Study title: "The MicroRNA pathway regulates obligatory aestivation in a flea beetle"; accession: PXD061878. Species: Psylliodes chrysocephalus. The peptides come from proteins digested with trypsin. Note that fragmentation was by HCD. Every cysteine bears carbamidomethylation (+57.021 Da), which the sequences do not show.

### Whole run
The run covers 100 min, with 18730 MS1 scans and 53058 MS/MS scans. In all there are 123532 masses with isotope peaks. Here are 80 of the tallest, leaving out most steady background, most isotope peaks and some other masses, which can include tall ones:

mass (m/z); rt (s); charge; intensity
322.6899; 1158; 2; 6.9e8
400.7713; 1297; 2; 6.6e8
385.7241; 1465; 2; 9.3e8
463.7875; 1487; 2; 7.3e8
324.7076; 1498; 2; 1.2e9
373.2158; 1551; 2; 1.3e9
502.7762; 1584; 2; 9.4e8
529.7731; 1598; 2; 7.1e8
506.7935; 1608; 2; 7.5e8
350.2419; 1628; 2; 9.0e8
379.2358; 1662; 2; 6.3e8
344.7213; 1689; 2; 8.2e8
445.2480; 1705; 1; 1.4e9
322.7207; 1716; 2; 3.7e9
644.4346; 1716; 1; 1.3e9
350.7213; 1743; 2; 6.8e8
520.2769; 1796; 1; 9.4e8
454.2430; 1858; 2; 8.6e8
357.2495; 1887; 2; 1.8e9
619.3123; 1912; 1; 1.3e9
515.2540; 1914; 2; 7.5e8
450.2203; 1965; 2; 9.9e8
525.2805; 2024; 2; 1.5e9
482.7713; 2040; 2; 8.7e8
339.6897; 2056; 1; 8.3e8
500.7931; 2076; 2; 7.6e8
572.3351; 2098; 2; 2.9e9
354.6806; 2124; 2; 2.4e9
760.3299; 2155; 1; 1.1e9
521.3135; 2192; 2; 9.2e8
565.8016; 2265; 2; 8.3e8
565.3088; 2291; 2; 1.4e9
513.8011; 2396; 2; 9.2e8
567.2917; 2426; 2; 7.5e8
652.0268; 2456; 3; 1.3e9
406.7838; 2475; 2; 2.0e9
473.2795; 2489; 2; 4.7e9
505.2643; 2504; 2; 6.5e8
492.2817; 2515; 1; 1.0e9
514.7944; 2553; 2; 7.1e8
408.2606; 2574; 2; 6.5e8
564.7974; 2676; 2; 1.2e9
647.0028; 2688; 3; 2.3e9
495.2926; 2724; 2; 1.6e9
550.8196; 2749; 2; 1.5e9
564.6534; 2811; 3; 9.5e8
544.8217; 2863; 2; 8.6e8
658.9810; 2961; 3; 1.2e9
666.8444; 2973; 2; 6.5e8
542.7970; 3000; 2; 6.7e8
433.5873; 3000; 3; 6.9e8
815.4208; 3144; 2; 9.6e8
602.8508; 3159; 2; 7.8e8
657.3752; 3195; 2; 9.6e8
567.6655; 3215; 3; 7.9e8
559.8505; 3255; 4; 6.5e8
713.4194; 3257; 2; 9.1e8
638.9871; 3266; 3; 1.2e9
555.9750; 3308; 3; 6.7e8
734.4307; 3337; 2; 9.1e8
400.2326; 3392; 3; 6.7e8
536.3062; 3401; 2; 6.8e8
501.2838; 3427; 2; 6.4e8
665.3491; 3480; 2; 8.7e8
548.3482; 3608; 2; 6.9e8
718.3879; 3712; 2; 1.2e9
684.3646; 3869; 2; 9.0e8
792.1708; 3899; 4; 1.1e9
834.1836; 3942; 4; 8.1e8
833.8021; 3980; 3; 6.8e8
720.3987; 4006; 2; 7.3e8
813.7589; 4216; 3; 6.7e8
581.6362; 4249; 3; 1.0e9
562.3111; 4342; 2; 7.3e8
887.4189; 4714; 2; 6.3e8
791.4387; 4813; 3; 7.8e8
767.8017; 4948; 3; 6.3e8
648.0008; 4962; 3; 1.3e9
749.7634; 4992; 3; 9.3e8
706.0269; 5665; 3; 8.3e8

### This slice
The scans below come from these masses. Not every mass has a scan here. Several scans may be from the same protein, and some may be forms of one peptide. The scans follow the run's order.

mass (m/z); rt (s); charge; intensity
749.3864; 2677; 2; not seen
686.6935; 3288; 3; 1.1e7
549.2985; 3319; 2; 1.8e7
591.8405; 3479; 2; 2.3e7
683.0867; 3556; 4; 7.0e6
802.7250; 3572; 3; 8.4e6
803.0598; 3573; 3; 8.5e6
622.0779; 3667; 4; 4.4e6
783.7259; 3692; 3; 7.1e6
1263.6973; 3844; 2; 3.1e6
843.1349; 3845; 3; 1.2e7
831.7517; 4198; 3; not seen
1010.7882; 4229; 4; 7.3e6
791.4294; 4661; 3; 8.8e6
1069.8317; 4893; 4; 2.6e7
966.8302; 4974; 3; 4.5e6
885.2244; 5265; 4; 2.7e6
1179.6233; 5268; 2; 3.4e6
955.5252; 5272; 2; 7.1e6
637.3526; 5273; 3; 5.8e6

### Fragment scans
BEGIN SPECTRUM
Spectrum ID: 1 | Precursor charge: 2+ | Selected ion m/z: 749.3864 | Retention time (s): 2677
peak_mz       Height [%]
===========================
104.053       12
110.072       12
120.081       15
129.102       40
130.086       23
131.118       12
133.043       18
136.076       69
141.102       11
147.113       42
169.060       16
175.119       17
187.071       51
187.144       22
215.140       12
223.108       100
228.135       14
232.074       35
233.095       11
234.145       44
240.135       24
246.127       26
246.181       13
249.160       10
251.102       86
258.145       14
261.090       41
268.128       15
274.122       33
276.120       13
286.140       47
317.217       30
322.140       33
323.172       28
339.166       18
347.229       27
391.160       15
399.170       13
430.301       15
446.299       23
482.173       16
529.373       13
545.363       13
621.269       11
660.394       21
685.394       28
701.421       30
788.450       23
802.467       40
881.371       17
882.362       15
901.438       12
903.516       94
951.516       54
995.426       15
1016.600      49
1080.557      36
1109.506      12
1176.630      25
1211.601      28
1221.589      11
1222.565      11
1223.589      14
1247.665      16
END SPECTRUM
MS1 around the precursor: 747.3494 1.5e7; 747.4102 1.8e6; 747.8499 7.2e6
Peptide candidates:
* SYACLTTGDVIAVK, probability 99%
From: Ubiquitin fusion degradation protein 1 homolog (PSYICH_LOCUS8255, A0A9P0GBU5)
Explained peaks: y_1-H2O (129.102), y_1-NH3 (130.086), immonium C(cam) (133.043), immonium Y (136.076), y_1 (147.113), internal-LT-CO (187.144), internal-LT (215.140), a_2 (223.108), internal-AC (232.074), b_2-H2O (233.095), internal-CL-CO (246.127), y_2 (246.181), b_2 (251.102), internal-CL (274.122), y_3 (317.217), b_3 (322.140), y_4 (430.301), b_4 (482.173), y_5 (529.373), y_7 (701.421), y_8 (802.467), y_9 (903.516), y_10 (1016.600), y_11 (1176.630), y_12 (1247.665)

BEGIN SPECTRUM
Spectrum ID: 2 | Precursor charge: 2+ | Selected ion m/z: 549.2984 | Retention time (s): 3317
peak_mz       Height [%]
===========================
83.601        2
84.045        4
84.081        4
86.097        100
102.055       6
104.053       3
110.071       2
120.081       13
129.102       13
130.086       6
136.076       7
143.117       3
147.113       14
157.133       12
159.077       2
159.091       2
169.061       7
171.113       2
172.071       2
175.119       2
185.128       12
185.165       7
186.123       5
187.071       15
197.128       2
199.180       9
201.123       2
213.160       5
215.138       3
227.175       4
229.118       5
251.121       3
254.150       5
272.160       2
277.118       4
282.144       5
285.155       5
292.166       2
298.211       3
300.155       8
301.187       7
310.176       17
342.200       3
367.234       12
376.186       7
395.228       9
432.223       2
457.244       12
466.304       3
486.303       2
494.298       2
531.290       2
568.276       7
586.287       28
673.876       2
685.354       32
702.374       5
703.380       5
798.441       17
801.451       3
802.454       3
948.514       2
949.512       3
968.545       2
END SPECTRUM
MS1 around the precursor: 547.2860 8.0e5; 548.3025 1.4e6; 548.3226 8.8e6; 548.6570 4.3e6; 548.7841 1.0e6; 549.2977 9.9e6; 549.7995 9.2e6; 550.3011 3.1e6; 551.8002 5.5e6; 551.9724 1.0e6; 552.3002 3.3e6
Peptide candidates:
* EGLLVEFYK, probability 99%
From: Carboxylesterase type B domain-containing protein (PSYICH_LOCUS10710, A0A9P0D2I1)
Explained peaks: immonium E-H2O (84.045), immonium K-NH3 (84.081), immonium L/I (86.097), a_1 (102.055), immonium F (120.081), y_1-H2O (129.102), y_1-NH3 (130.086), immonium Y (136.076), internal-GL-CO (143.117), y_1 (147.113), a_2 (159.077), b_2-H2O (169.061), internal-GL (171.113), internal-LV-CO (185.165), b_2 (187.071), internal-LL-CO (199.180), internal-VE-CO (201.123), internal-LV (213.160), internal-LL (227.175), internal-VE (229.118), a_3 (272.160), internal-EF (277.118), b_3-H2O (282.144), y_2-H2O (292.166), b_3 (300.155), y_2 (310.176), internal-LVE (342.200), internal-VEF (376.186), b_4-H2O (395.228), y_3 (457.244), b_5-H2O (494.298), y_4-H2O (568.276), y_4 (586.287), y_5 (685.354), y_6 (798.441), y_8 (968.545)
Probably co-isolated: LALLGNLFVSEGKPGK/3 at m/z 548.32, with b_2 (185.128), b_3 (298.211), y_3 (301.187), y_5 (486.303), y_7 (702.374), y_8 (801.451), y_9 (948.514)

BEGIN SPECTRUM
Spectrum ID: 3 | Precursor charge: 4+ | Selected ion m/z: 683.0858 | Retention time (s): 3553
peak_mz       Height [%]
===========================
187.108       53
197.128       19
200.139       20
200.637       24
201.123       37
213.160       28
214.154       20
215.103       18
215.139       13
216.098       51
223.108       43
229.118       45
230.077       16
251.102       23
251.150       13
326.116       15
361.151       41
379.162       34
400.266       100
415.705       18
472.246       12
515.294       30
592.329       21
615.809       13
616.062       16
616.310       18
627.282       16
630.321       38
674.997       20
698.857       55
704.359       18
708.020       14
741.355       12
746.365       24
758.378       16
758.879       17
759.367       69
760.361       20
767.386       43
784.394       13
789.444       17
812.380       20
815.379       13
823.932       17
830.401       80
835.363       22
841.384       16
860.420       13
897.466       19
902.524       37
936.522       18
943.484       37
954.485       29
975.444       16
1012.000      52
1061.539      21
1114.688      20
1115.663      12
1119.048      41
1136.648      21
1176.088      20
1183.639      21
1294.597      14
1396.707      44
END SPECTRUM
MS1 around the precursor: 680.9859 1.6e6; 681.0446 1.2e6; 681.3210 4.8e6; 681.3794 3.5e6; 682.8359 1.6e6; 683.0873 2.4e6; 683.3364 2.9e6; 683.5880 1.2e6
Peptide candidates:
* YSQIDVDNFIHPDLQLAEDDPKR via the M+1 peak, probability 99%
From: Carboxylesterase type B domain-containing protein (PSYICH_LOCUS10710, A0A9P0D2I1)
Explained peaks: internal-DV-CO (187.108), y_3(2+) (200.637), internal-ID-CO (201.123), internal-DV (215.103), internal-SQ (216.098), a_2 (223.108), internal-ID (229.118), internal-DN (230.077), b_2 (251.102), internal-IH (251.150), b_3-H2O (361.151), b_3 (379.162), y_3 (400.266), y_7(2+) (415.705), y_8(2+) (472.246), y_4 (515.294), y_5 (630.321), y_17(3+) (674.997), y_12(2+) (698.857), y_18(3+) (708.020), y_6-H2O (741.355), y_19(3+) (746.365), y_13-H2O(2+) (758.378), y_13-NH3(2+) (758.879), y_6 (759.367), y_13(2+) (767.386), y_14(2+) (823.932), y_7 (830.401), y_15(2+) (897.466), y_8 (943.484), y_16(2+) (954.485), y_17(2+) (1012.000), y_18(2+) (1061.539), y_19(2+) (1119.048), y_12 (1396.707)

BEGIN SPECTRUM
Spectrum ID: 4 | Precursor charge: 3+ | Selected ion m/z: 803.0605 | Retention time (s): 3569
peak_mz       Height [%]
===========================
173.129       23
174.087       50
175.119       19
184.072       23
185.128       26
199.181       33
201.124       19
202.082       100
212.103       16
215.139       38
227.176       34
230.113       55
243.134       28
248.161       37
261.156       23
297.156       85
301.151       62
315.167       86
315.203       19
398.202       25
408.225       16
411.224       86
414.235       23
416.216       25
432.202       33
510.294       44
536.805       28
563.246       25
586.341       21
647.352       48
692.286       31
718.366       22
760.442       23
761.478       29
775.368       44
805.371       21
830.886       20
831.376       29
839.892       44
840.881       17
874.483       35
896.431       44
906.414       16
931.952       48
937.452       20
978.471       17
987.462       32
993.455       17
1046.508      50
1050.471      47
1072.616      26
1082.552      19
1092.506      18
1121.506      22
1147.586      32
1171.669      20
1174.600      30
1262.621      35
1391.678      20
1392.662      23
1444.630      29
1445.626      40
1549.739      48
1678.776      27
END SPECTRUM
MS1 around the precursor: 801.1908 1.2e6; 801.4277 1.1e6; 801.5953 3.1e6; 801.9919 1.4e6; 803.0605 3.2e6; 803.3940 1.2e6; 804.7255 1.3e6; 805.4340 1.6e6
Peptide candidates:
* NSITQALEGTEDCLNLHVYTK via the M+1 peak, probability 99%
From: Carboxylesterase type B domain-containing protein (PSYICH_LOCUS10710, A0A9P0D2I1)
Explained peaks: internal-SI-CO (173.129), a_2 (174.087), b_2-H2O (184.072), internal-AL (185.128), internal-SI (201.124), b_2 (202.082), internal-TQ-H2O (212.103), internal-IT (215.139), internal-TQ (230.113), internal-LE (243.134), y_2 (248.161), b_3-H2O (297.156), internal-TQA (301.151), b_3 (315.167), b_4-H2O (398.202), y_3 (411.224), internal-ITQA (414.235), b_4 (416.216), y_4 (510.294), y_5 (647.352), y_6 (760.442), y_13(2+) (775.368), y_14-H2O(2+) (830.886), y_14-NH3(2+) (831.376), y_14(2+) (839.892), y_7 (874.483), y_15(2+) (896.431), y_16(2+) (931.952), y_17-NH3(2+) (987.462), y_18(2+) (1046.508), y_9 (1147.586), y_10 (1262.621), y_11 (1391.678), y_13 (1549.739), y_14 (1678.776)

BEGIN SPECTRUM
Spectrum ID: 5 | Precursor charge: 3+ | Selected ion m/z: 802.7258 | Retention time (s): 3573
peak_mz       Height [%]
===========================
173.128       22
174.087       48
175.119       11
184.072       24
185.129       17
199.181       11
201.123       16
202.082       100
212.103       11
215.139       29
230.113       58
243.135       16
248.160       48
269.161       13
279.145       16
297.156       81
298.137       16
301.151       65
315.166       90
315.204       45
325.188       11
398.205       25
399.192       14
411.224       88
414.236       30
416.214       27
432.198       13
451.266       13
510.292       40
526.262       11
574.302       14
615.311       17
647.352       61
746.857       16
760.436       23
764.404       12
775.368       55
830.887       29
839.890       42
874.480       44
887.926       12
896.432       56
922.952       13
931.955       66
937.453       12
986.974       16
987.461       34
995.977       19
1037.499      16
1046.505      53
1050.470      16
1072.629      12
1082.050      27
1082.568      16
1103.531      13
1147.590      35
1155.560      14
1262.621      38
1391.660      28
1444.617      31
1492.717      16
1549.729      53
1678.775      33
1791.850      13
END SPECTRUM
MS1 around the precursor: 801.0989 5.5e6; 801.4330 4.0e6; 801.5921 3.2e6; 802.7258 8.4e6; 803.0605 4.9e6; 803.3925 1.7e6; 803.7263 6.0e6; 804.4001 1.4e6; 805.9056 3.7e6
Peptide candidates:
* NSITQALEGTEDCLNLHVYTK, probability 99%
From: Carboxylesterase type B domain-containing protein (PSYICH_LOCUS10710, A0A9P0D2I1)
Explained peaks: internal-SI-CO (173.128), a_2 (174.087), b_2-H2O (184.072), internal-AL (185.129), internal-SI (201.123), b_2 (202.082), internal-TQ-H2O (212.103), internal-IT (215.139), internal-TQ (230.113), internal-LE (243.135), y_2 (248.160), b_3-H2O (297.156), b_3-NH3 (298.137), internal-TQA (301.151), b_3 (315.166), b_4-H2O (398.205), b_4-NH3 (399.192), y_3 (411.224), internal-ITQA (414.236), b_4 (416.214), y_4 (510.292), b_5-H2O (526.262), y_9(2+) (574.302), b_6 (615.311), y_5 (647.352), y_12(2+) (746.857), y_6 (760.436), y_13(2+) (775.368), y_14-H2O(2+) (830.887), y_14(2+) (839.890), y_7 (874.480), y_15-NH3(2+) (887.926), y_15(2+) (896.432), y_16-H2O(2+) (922.952), y_16(2+) (931.955), y_17-H2O(2+) (986.974), y_17-NH3(2+) (987.461), y_17(2+) (995.977), y_18-H2O(2+) (1037.499), y_18(2+) (1046.505), y_9 (1147.590), y_10 (1262.621), y_11 (1391.660), y_12 (1492.717), y_13 (1549.729), y_14 (1678.775), y_15 (1791.850)

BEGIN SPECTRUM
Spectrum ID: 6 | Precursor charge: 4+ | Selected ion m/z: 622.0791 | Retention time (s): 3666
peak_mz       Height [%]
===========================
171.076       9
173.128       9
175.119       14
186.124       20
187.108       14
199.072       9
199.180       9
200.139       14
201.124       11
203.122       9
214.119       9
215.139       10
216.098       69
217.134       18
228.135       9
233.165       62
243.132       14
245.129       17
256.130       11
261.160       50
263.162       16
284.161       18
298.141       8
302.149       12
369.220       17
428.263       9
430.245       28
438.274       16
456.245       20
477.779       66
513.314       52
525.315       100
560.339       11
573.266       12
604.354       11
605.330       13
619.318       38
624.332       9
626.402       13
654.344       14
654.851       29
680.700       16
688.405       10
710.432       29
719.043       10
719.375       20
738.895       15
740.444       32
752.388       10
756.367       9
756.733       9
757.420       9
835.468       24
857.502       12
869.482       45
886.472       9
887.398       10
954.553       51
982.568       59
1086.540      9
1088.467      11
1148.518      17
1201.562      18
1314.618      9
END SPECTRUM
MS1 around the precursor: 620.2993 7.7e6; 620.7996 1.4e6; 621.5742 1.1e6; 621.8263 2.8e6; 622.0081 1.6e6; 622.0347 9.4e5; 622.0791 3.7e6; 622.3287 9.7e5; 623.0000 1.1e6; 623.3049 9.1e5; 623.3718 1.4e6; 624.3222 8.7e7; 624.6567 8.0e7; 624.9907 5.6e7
Peptide candidates:
* TNLDGENFHAFLGIPFGKPPVGR via the M+2 peak, probability 90%
From: Carboxylesterase type B domain-containing protein (PSYICH_LOCUS10710, A0A9P0D2I1)
Explained peaks: y_1 (175.119), b_2-NH3 (199.072), b_2 (216.098), y_5(2+) (263.162), internal-PFG (302.149), y_4 (428.263), internal-PFGK (430.245), y_9(2+) (477.779), y_5 (525.315), y_19(3+) (680.700), y_7 (710.432), y_20(3+) (719.043), y_20(3+)+i (719.375), b_14-H2O(2+) (756.367), y_21(3+) (756.733), y_8 (857.502), y_9 (954.553)

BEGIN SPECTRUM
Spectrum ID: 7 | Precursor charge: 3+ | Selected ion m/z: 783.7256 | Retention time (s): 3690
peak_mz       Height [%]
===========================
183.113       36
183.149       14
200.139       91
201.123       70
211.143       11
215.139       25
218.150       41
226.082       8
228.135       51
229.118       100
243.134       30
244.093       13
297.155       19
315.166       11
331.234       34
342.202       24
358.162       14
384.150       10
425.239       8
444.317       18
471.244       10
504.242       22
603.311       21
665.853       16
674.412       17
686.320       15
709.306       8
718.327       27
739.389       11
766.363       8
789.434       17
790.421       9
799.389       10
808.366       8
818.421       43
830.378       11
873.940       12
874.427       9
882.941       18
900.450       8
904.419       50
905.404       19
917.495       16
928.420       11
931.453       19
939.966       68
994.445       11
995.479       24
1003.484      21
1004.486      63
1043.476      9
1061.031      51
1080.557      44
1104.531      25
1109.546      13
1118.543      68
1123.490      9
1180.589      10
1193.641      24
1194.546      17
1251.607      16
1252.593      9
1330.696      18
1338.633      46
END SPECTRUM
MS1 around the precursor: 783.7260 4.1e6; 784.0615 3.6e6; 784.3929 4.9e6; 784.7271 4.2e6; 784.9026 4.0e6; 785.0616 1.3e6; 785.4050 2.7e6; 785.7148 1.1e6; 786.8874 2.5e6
Peptide candidates:
* IDLENEGTFHLYQDTEILAK, probability 99%
From: 10 kDa heat shock protein, mitochondrial (PSYICH_LOCUS2391, A0A9P0CMZ6)
Explained peaks: y_2-H2O (200.139), a_2 (201.123), internal-LE-CO (215.139), y_2 (218.150), internal-EN-H2O (226.082), b_2 (229.118), internal-LE (243.134), internal-EN (244.093), y_3 (331.234), b_3 (342.202), internal-DLE (358.162), y_4 (444.317), b_4 (471.244), y_11(2+) (665.853), y_6 (674.412), y_12(2+) (739.389), y_7 (789.434), y_14(2+) (818.421), y_15-H2O(2+) (873.940), y_15-NH3(2+) (874.427), y_15(2+) (882.941), y_8 (917.495), y_16-NH3(2+) (931.453), y_16(2+) (939.966), y_17-H2O(2+) (995.479), y_17(2+) (1004.486), y_18(2+) (1061.031), y_9 (1080.557), y_19-H2O(2+) (1109.546), y_19(2+) (1118.543), y_10 (1193.641), b_11-H2O (1251.607), b_11-NH3 (1252.593), y_11 (1330.696)
Probably co-isolated: NISFTVWDVGGQDK/2 at m/z 783.38, with b_2 (228.135), b_3 (315.166), y_5 (504.242), y_6 (603.311), y_8 (904.419), y_9 (1003.484), y_10 (1104.531), y_12 (1338.633)

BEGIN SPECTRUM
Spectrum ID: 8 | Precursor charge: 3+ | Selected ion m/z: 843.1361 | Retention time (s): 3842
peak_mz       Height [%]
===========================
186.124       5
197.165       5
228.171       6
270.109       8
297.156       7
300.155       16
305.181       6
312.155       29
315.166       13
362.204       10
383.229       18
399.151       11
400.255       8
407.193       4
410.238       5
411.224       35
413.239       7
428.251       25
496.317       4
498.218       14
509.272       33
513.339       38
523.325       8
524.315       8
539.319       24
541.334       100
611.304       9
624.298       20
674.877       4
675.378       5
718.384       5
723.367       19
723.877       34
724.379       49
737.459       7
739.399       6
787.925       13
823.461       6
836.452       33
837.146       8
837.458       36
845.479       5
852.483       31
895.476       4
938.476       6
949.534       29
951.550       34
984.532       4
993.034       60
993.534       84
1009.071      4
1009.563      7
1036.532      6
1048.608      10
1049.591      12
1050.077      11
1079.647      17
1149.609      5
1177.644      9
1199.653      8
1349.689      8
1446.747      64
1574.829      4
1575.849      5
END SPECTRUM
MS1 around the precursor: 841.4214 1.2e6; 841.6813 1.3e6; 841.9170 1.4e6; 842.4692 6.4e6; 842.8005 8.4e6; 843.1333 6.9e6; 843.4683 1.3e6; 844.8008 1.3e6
Peptide candidates:
* KGELIPVDVKPGDEVILVDFGGTK via the M+2 peak, probability 99%
From: 10 kDa heat shock protein, mitochondrial (PSYICH_LOCUS2391, A0A9P0CMZ6)
Explained peaks: b_2 (186.124), internal-VK (228.171), internal-PGD (270.109), b_3-H2O (297.156), internal-GEL (300.155), y_3 (305.181), internal-PVD (312.155), b_3 (315.166), y_4 (362.204), internal-PGDE (399.151), a_4 (400.255), b_4-H2O (410.238), b_4-NH3 (411.224), internal-GELI (413.239), b_4 (428.251), internal-PGDEV (498.218), y_5 (509.272), a_5 (513.339), b_5-H2O (523.325), internal-PVDVK (539.319), b_5 (541.334), internal-PGDEVI (611.304), y_6 (624.298), b_13(2+) (674.877), b_13(2+)+i (675.378), y_7 (723.367), y_14(2+) (723.877), y_14(2+)+i (724.379), b_7 (737.459), b_14(2+) (739.399), y_15(2+) (787.925), y_8 (836.452), y_16(2+) (837.458), b_16(2+) (845.479), b_8 (852.483), y_9 (949.534), b_9 (951.550), y_19(2+) (993.034), y_19(2+)+i (993.534), b_19(2+) (1009.071), y_10 (1048.608), b_10 (1079.647), y_11 (1177.644), y_13 (1349.689), y_14 (1446.747), y_15 (1574.829)

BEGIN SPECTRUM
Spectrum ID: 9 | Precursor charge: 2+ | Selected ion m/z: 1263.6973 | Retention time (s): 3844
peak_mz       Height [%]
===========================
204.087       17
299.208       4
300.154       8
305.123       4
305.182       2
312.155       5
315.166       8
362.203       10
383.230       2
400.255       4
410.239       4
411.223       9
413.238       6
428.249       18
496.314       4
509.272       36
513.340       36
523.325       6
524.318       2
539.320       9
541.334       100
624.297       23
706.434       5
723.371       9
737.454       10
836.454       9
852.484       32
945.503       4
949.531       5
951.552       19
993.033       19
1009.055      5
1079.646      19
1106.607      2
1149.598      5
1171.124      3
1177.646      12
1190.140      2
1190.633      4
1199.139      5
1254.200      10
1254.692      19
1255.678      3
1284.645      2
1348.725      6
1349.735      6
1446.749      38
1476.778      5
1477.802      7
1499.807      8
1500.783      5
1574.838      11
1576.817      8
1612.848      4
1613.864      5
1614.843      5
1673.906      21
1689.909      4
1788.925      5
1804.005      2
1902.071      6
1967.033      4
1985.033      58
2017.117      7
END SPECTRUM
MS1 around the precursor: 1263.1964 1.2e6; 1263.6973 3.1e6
Peptide candidates:
* KGELIPVDVKPGDEVILVDFGGTK via the M+1 peak, probability 99%
From: 10 kDa heat shock protein, mitochondrial (PSYICH_LOCUS2391, A0A9P0CMZ6)
Explained peaks: internal-GEL (300.154), y_3 (305.182), internal-PVD (312.155), b_3 (315.166), y_4 (362.203), a_4 (400.255), b_4-H2O (410.239), b_4-NH3 (411.223), internal-GELI (413.238), b_4 (428.249), y_5 (509.272), a_5 (513.340), b_5-H2O (523.325), internal-PVDVK (539.320), b_5 (541.334), y_6 (624.297), y_7 (723.371), b_7 (737.454), y_8 (836.454), b_8 (852.484), y_9 (949.531), b_9 (951.552), y_19(2+) (993.033), b_19(2+) (1009.055), b_10 (1079.646), y_11 (1177.646), b_23(2+) (1190.140), y_23-NH3(2+) (1190.633), y_23(2+) (1199.139), precursor-H2O(2+) (1254.200), precursor-NH3(2+) (1254.692), y_14 (1446.749), b_14 (1477.802), y_15 (1574.838), y_16 (1673.906), y_17 (1788.925), b_18 (1902.071), y_19-H2O (1967.033), y_19 (1985.033), b_19 (2017.117)

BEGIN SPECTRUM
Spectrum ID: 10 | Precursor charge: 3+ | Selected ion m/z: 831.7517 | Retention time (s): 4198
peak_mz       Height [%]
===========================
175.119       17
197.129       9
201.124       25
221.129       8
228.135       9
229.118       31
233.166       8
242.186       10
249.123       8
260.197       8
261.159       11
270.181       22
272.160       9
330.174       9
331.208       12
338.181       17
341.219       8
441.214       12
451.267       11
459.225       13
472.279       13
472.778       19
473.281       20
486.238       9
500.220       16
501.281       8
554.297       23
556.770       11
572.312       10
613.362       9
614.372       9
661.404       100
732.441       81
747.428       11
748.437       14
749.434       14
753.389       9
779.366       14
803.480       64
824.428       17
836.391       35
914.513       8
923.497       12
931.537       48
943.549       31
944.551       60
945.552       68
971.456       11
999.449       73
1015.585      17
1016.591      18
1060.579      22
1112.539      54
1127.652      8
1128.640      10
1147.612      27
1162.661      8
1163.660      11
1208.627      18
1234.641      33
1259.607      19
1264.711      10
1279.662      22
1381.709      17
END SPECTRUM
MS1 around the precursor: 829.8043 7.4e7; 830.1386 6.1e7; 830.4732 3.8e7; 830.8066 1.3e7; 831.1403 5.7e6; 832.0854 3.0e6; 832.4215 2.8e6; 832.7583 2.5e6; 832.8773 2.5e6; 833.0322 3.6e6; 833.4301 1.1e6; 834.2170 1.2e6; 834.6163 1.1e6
Peptide candidates:
* GVAHADDLGYLFSSEQAAPLLYR, probability 99%
From: Carboxylesterase type B domain-containing protein (PSYICH_LOCUS10710, A0A9P0D2I1)
Explained peaks: y_1 (175.119), internal-DL-CO (201.124), b_3 (228.135), internal-DL (229.118), internal-LF-CO (233.166), internal-LF (261.159), y_5(2+) (331.208), y_2 (338.181), y_3 (451.267), b_11(2+) (556.770), y_5 (661.404), y_6 (732.441), b_8 (779.366), y_7 (803.480), b_9 (836.391), y_8-NH3 (914.513), y_8 (931.537), a_10 (971.456), b_10 (999.449), y_9 (1060.579), b_11 (1112.539), y_10 (1147.612), y_11 (1234.641), b_12 (1259.607), y_12 (1381.709)
Probably co-isolated: GVLIAGDLVASYGSLAR/2 at m/z 831.47, with b_3 (270.181), y_7 (753.389), y_8 (824.428), y_9 (923.497), y_12 (1208.627), y_13 (1279.662)

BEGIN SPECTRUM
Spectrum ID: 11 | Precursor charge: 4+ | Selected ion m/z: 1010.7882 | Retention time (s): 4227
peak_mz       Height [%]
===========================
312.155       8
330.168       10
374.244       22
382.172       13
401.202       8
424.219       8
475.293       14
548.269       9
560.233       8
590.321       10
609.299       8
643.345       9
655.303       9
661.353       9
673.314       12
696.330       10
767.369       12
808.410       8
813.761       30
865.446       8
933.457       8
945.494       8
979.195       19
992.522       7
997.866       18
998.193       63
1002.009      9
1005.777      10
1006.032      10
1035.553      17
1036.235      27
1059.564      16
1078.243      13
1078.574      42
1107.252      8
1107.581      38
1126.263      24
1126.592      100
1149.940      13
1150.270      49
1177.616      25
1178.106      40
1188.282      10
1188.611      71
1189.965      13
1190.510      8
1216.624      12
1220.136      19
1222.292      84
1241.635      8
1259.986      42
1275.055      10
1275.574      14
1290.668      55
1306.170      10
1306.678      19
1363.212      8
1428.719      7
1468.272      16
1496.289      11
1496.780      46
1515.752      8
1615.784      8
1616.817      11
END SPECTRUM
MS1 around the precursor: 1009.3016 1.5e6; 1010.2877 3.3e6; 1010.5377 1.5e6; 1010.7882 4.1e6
Peptide candidates:
* FLLTDAGSGAIGPIIEKPN[Deamidated]ETAIITSHPAELIASGQYNK via the M+2 peak, probability 45%
* FLLTDAGSGAIGPIIEKPNETAIITSHPAELIASGQYNK via the M+3 peak, probability 45%
From: Carboxylesterase type B domain-containing protein (PSYICH_LOCUS10710, A0A9P0D2I1)
Explained peaks for the first candidate: internal-LTD-H2O (312.155), internal-LTD (330.168), b_3 (374.244), internal-LTDA (401.202), y_3 (424.219), b_4 (475.293), b_5 (590.321), y_5 (609.299), b_6-H2O (643.345), b_6 (661.353), y_6 (696.330), y_7 (767.369), y_15(2+) (808.410), b_10 (933.457), y_27(3+) (979.195), y_28(3+) (998.193), precursor-H2O(4+) (1005.777), precursor-NH3(4+) (1006.032), y_30(3+) (1059.564), y_31(3+) (1078.574), y_32(3+) (1107.581), y_33(3+) (1126.592), y_34(3+) (1150.270), y_22(2+) (1178.106), y_35(3+) (1188.611), y_36(3+) (1222.292), b_37(3+) (1259.986), y_12 (1290.668), y_24(2+) (1306.678), y_25(2+) (1363.212), y_27(2+) (1468.272), y_28(2+) (1496.780)

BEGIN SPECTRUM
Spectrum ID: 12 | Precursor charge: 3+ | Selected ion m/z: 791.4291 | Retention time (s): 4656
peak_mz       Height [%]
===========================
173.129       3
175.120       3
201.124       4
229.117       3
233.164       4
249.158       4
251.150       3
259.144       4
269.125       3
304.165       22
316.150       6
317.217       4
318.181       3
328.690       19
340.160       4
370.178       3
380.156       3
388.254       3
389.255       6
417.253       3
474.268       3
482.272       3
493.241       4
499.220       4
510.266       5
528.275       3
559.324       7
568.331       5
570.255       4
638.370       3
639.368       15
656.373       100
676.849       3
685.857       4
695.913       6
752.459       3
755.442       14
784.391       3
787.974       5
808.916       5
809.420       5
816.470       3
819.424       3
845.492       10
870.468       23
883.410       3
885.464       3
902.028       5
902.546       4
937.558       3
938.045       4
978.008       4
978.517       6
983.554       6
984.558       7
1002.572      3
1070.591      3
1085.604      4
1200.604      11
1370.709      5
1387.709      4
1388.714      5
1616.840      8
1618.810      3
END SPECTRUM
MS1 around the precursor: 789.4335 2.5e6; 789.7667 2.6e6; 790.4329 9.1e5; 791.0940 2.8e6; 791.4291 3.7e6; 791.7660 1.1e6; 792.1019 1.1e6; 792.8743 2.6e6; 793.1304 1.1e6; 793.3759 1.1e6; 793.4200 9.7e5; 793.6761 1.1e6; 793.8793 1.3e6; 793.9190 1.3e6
Peptide candidates:
* VGFLGFLHLTDTSLDVPGNAGLK via the M+1 peak, probability 99%
From: Carboxylesterase type B domain-containing protein (PSYICH_LOCUS10710, A0A9P0D2I1)
Explained peaks: internal-SL-CO (173.129), internal-SL (201.124), internal-LD (229.117), internal-LH (251.150), internal-PGN (269.125), b_3 (304.165), internal-SLD (316.150), y_3 (317.217), internal-GFL (318.181), y_7(2+) (328.690), internal-PGNA (340.160), y_4 (388.254), a_4 (389.255), b_4 (417.253), b_5 (474.268), internal-PGNAGL (510.266), y_6 (559.324), y_7 (656.373), b_13-H2O(2+) (685.857), y_8 (755.442), b_15(2+) (808.916), b_15(2+)+i (809.420), y_16(2+) (819.424), y_9 (870.468), y_19(2+) (978.008), y_19(2+)+i (978.517), y_10 (983.554), b_9 (984.558), y_11 (1070.591), b_10 (1085.604), b_13-H2O (1370.709), y_14 (1387.709), b_13 (1388.714), b_15 (1616.840)

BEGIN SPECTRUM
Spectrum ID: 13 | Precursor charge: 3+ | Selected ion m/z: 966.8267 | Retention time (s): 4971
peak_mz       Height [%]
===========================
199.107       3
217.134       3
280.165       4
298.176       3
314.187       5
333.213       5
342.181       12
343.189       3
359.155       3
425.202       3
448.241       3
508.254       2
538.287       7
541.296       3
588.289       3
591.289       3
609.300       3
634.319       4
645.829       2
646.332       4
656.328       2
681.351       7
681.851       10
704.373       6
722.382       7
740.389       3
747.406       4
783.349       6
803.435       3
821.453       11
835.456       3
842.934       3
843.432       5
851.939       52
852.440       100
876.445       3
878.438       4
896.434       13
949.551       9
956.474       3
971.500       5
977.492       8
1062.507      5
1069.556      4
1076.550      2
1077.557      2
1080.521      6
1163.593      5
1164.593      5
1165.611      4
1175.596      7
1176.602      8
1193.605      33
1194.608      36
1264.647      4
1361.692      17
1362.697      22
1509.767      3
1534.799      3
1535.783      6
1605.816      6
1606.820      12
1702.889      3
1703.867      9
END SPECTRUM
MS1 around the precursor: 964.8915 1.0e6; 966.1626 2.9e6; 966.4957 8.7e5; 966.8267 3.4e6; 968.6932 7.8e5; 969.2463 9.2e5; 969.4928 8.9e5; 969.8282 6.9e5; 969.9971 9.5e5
Peptide candidates: unknown

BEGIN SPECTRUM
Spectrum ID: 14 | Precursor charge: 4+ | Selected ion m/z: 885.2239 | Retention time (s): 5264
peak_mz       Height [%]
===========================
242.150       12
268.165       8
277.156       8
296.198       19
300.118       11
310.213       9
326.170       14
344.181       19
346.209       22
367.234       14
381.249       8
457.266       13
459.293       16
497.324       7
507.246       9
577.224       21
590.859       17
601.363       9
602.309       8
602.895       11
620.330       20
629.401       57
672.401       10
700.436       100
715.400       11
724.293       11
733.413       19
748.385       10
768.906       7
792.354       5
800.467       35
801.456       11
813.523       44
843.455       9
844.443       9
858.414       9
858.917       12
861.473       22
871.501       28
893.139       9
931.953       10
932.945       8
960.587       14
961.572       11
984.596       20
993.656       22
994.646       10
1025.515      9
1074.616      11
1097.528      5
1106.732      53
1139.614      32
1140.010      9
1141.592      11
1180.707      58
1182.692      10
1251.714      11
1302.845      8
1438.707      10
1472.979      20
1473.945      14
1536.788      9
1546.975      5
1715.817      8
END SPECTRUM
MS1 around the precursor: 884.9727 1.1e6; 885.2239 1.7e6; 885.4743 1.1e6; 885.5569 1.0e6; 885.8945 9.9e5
Peptide candidates:
* LTELYLQPPNVDDKFLLPSDYNFIAGIIGAAK via the M+2 peak, probability 80%
* LTELYLQPPN[Deamidated]VDDKFLLPSDYNFIAGIIGAAK via the M+1 peak, probability 10%
From: Carboxylesterase type B domain-containing protein (PSYICH_LOCUS10710, A0A9P0D2I1)
Explained peaks for the first candidate: internal-LQ (242.150), internal-LY (277.156), internal-PSD (300.118), b_3-H2O (326.170), b_3 (344.181), y_4 (346.209), b_4 (457.266), y_5 (459.293), internal-TELY (507.246), internal-PSDYN (577.224), b_5 (620.330), y_7 (629.401), y_8 (700.436), b_6-H2O (715.400), internal-PSDYNF (724.293), b_6 (733.413), y_15(2+) (768.906), y_9 (813.523), b_7-H2O (843.455), b_7-NH3 (844.443), b_7 (861.473), y_10 (960.587), y_31(3+) (1141.592)

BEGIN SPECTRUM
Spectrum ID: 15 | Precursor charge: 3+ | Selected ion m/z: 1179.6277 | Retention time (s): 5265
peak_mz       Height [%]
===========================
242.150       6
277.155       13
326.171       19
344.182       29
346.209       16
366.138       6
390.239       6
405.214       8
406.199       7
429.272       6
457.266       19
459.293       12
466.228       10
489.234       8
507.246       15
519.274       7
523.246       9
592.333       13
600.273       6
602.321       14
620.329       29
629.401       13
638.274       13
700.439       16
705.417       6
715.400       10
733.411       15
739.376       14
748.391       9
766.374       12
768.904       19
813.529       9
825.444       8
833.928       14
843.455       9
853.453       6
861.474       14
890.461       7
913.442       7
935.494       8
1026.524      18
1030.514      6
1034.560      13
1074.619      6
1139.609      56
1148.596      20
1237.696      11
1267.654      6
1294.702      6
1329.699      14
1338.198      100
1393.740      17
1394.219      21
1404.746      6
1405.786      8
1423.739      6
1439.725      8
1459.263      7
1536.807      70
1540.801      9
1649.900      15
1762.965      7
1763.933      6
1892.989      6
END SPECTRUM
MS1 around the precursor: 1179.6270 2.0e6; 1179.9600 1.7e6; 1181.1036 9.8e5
Peptide candidates:
* LTELYLQPPNVDDKFLLPSDYNFIAGIIGAAK via the M+1 peak, probability 85%
* LTELYLQPPN[Deamidated]VDDKFLLPSDYNFIAGIIGAAK, probability 10%
From: Carboxylesterase type B domain-containing protein (PSYICH_LOCUS10710, A0A9P0D2I1)
Explained peaks for the first candidate: internal-LQ (242.150), internal-LY (277.155), b_3-H2O (326.171), b_3 (344.182), y_4 (346.209), internal-LYL (390.239), internal-YLQ (405.214), internal-ELY (406.199), a_4 (429.272), b_4 (457.266), y_5 (459.293), internal-TELY (507.246), a_5 (592.333), b_5-H2O (602.321), b_5 (620.329), y_7 (629.401), internal-PPNVDD (638.274), y_8 (700.439), a_6 (705.417), b_6-H2O (715.400), b_6 (733.411), y_15(2+) (768.904), y_9 (813.529), y_16(2+) (825.444), b_7-H2O (843.455), b_7 (861.474), b_16-NH3(2+) (935.494), y_11 (1074.619), y_12 (1237.696), y_25-NH3(2+) (1329.699), y_25(2+) (1338.198), y_26-NH3(2+) (1393.740), y_14 (1439.725), y_15 (1536.807), y_16 (1649.900), y_17 (1762.965), y_18-NH3 (1892.989)

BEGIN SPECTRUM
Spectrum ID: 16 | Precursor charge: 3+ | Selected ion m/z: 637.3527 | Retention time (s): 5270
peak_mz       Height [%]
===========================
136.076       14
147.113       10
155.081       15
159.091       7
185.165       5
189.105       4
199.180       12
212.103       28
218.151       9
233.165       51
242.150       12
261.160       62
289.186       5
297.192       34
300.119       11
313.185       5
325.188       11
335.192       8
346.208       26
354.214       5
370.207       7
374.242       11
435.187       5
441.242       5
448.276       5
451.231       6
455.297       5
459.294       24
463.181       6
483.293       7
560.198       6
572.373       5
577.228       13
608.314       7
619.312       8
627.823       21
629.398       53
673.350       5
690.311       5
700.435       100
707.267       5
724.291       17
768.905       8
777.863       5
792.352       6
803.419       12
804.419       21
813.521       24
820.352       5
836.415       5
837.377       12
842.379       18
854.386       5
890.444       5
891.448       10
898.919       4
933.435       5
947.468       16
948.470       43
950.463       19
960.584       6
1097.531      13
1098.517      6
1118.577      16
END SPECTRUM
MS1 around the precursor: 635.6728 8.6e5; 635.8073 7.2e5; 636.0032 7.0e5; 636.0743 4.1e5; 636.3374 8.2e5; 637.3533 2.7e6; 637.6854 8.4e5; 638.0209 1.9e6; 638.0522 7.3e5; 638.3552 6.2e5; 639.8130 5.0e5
Peptide candidates:
* FLLPSDYNFIAGIIGAAK, probability 99%
From: Carboxylesterase type B domain-containing protein (PSYICH_LOCUS10710, A0A9P0D2I1)
Explained peaks: immonium Y (136.076), y_1 (147.113), y_2 (218.151), a_2 (233.165), internal-IAG (242.150), b_2 (261.160), y_3 (289.186), internal-PSD (300.119), internal-IGAA (313.185), y_4 (346.208), b_3 (374.242), y_5 (459.294), internal-PSDY (463.181), y_6 (572.373), internal-PSDYN (577.228), y_7 (629.398), b_6 (673.350), y_8 (700.435), internal-PSDYNF (724.291), y_15(2+) (768.905), y_9 (813.521), b_7 (836.415), b_8-NH3 (933.435), b_8 (950.463), y_10 (960.584), b_9 (1097.531)

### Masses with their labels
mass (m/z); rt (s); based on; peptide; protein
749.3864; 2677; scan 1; SYACLTTGDVIAVK; Ubiquitin fusion degradation protein 1 homolog (A0A9P0GBU5)
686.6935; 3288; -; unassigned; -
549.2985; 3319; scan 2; EGLLVEFYK; Carboxylesterase type B domain-containing protein (A0A9P0D2I1)
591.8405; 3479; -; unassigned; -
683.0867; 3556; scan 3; YSQIDVDNFIHPDLQLAEDDPKR via the M+1 peak; Carboxylesterase type B domain-containing protein (A0A9P0D2I1)
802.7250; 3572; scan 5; NSITQALEGTEDCLNLHVYTK; Carboxylesterase type B domain-containing protein (A0A9P0D2I1)
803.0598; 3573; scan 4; NSITQALEGTEDCLNLHVYTK via the M+1 peak; Carboxylesterase type B domain-containing protein (A0A9P0D2I1)
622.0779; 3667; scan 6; TNLDGENFHAFLGIPFGKPPVGR via the M+2 peak; Carboxylesterase type B domain-containing protein (A0A9P0D2I1)
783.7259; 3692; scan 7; IDLENEGTFHLYQDTEILAK; 10 kDa heat shock protein, mitochondrial (A0A9P0CMZ6)
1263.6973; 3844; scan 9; KGELIPVDVKPGDEVILVDFGGTK via the M+1 peak; 10 kDa heat shock protein, mitochondrial (A0A9P0CMZ6)
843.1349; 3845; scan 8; KGELIPVDVKPGDEVILVDFGGTK via the M+2 peak; 10 kDa heat shock protein, mitochondrial (A0A9P0CMZ6)
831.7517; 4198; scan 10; GVAHADDLGYLFSSEQAAPLLYR; Carboxylesterase type B domain-containing protein (A0A9P0D2I1)
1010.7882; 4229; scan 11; FLLTDAGSGAIGPIIEKPN[Deamidated]ETAIITSHPAELIASGQYNK via the M+2 peak (uncertain); Carboxylesterase type B domain-containing protein (A0A9P0D2I1)
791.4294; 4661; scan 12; VGFLGFLHLTDTSLDVPGNAGLK via the M+1 peak; Carboxylesterase type B domain-containing protein (A0A9P0D2I1)
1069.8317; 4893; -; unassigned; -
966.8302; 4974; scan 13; unassigned; -
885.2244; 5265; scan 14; LTELYLQPPNVDDKFLLPSDYNFIAGIIGAAK via the M+2 peak (uncertain); Carboxylesterase type B domain-containing protein (A0A9P0D2I1)
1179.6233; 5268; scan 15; LTELYLQPPNVDDKFLLPSDYNFIAGIIGAAK via the M+1 peak; Carboxylesterase type B domain-containing protein (A0A9P0D2I1)
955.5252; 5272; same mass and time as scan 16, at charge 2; FLLPSDYNFIAGIIGAAK; Carboxylesterase type B domain-containing protein (A0A9P0D2I1)
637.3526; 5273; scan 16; FLLPSDYNFIAGIIGAAK; Carboxylesterase type B domain-containing protein (A0A9P0D2I1)

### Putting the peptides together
- Scans 2, 3, 4, 5, 6, 10, 11, 12, 14, 15 and 16: 9 peptides of Carboxylesterase type B domain-containing protein (PSYICH_LOCUS10710, A0A9P0D2I1). These scans cover residues 19-41, 70-90, 140-162, 267-305, 316-324, 338-360, 367-398 and 432-454 of its 510 residues.
- Scans 7, 8 and 9: 2 peptides of 10 kDa heat shock protein, mitochondrial (PSYICH_LOCUS2391, A0A9P0CMZ6). These scans cover residues 63-106 of its 109 residues.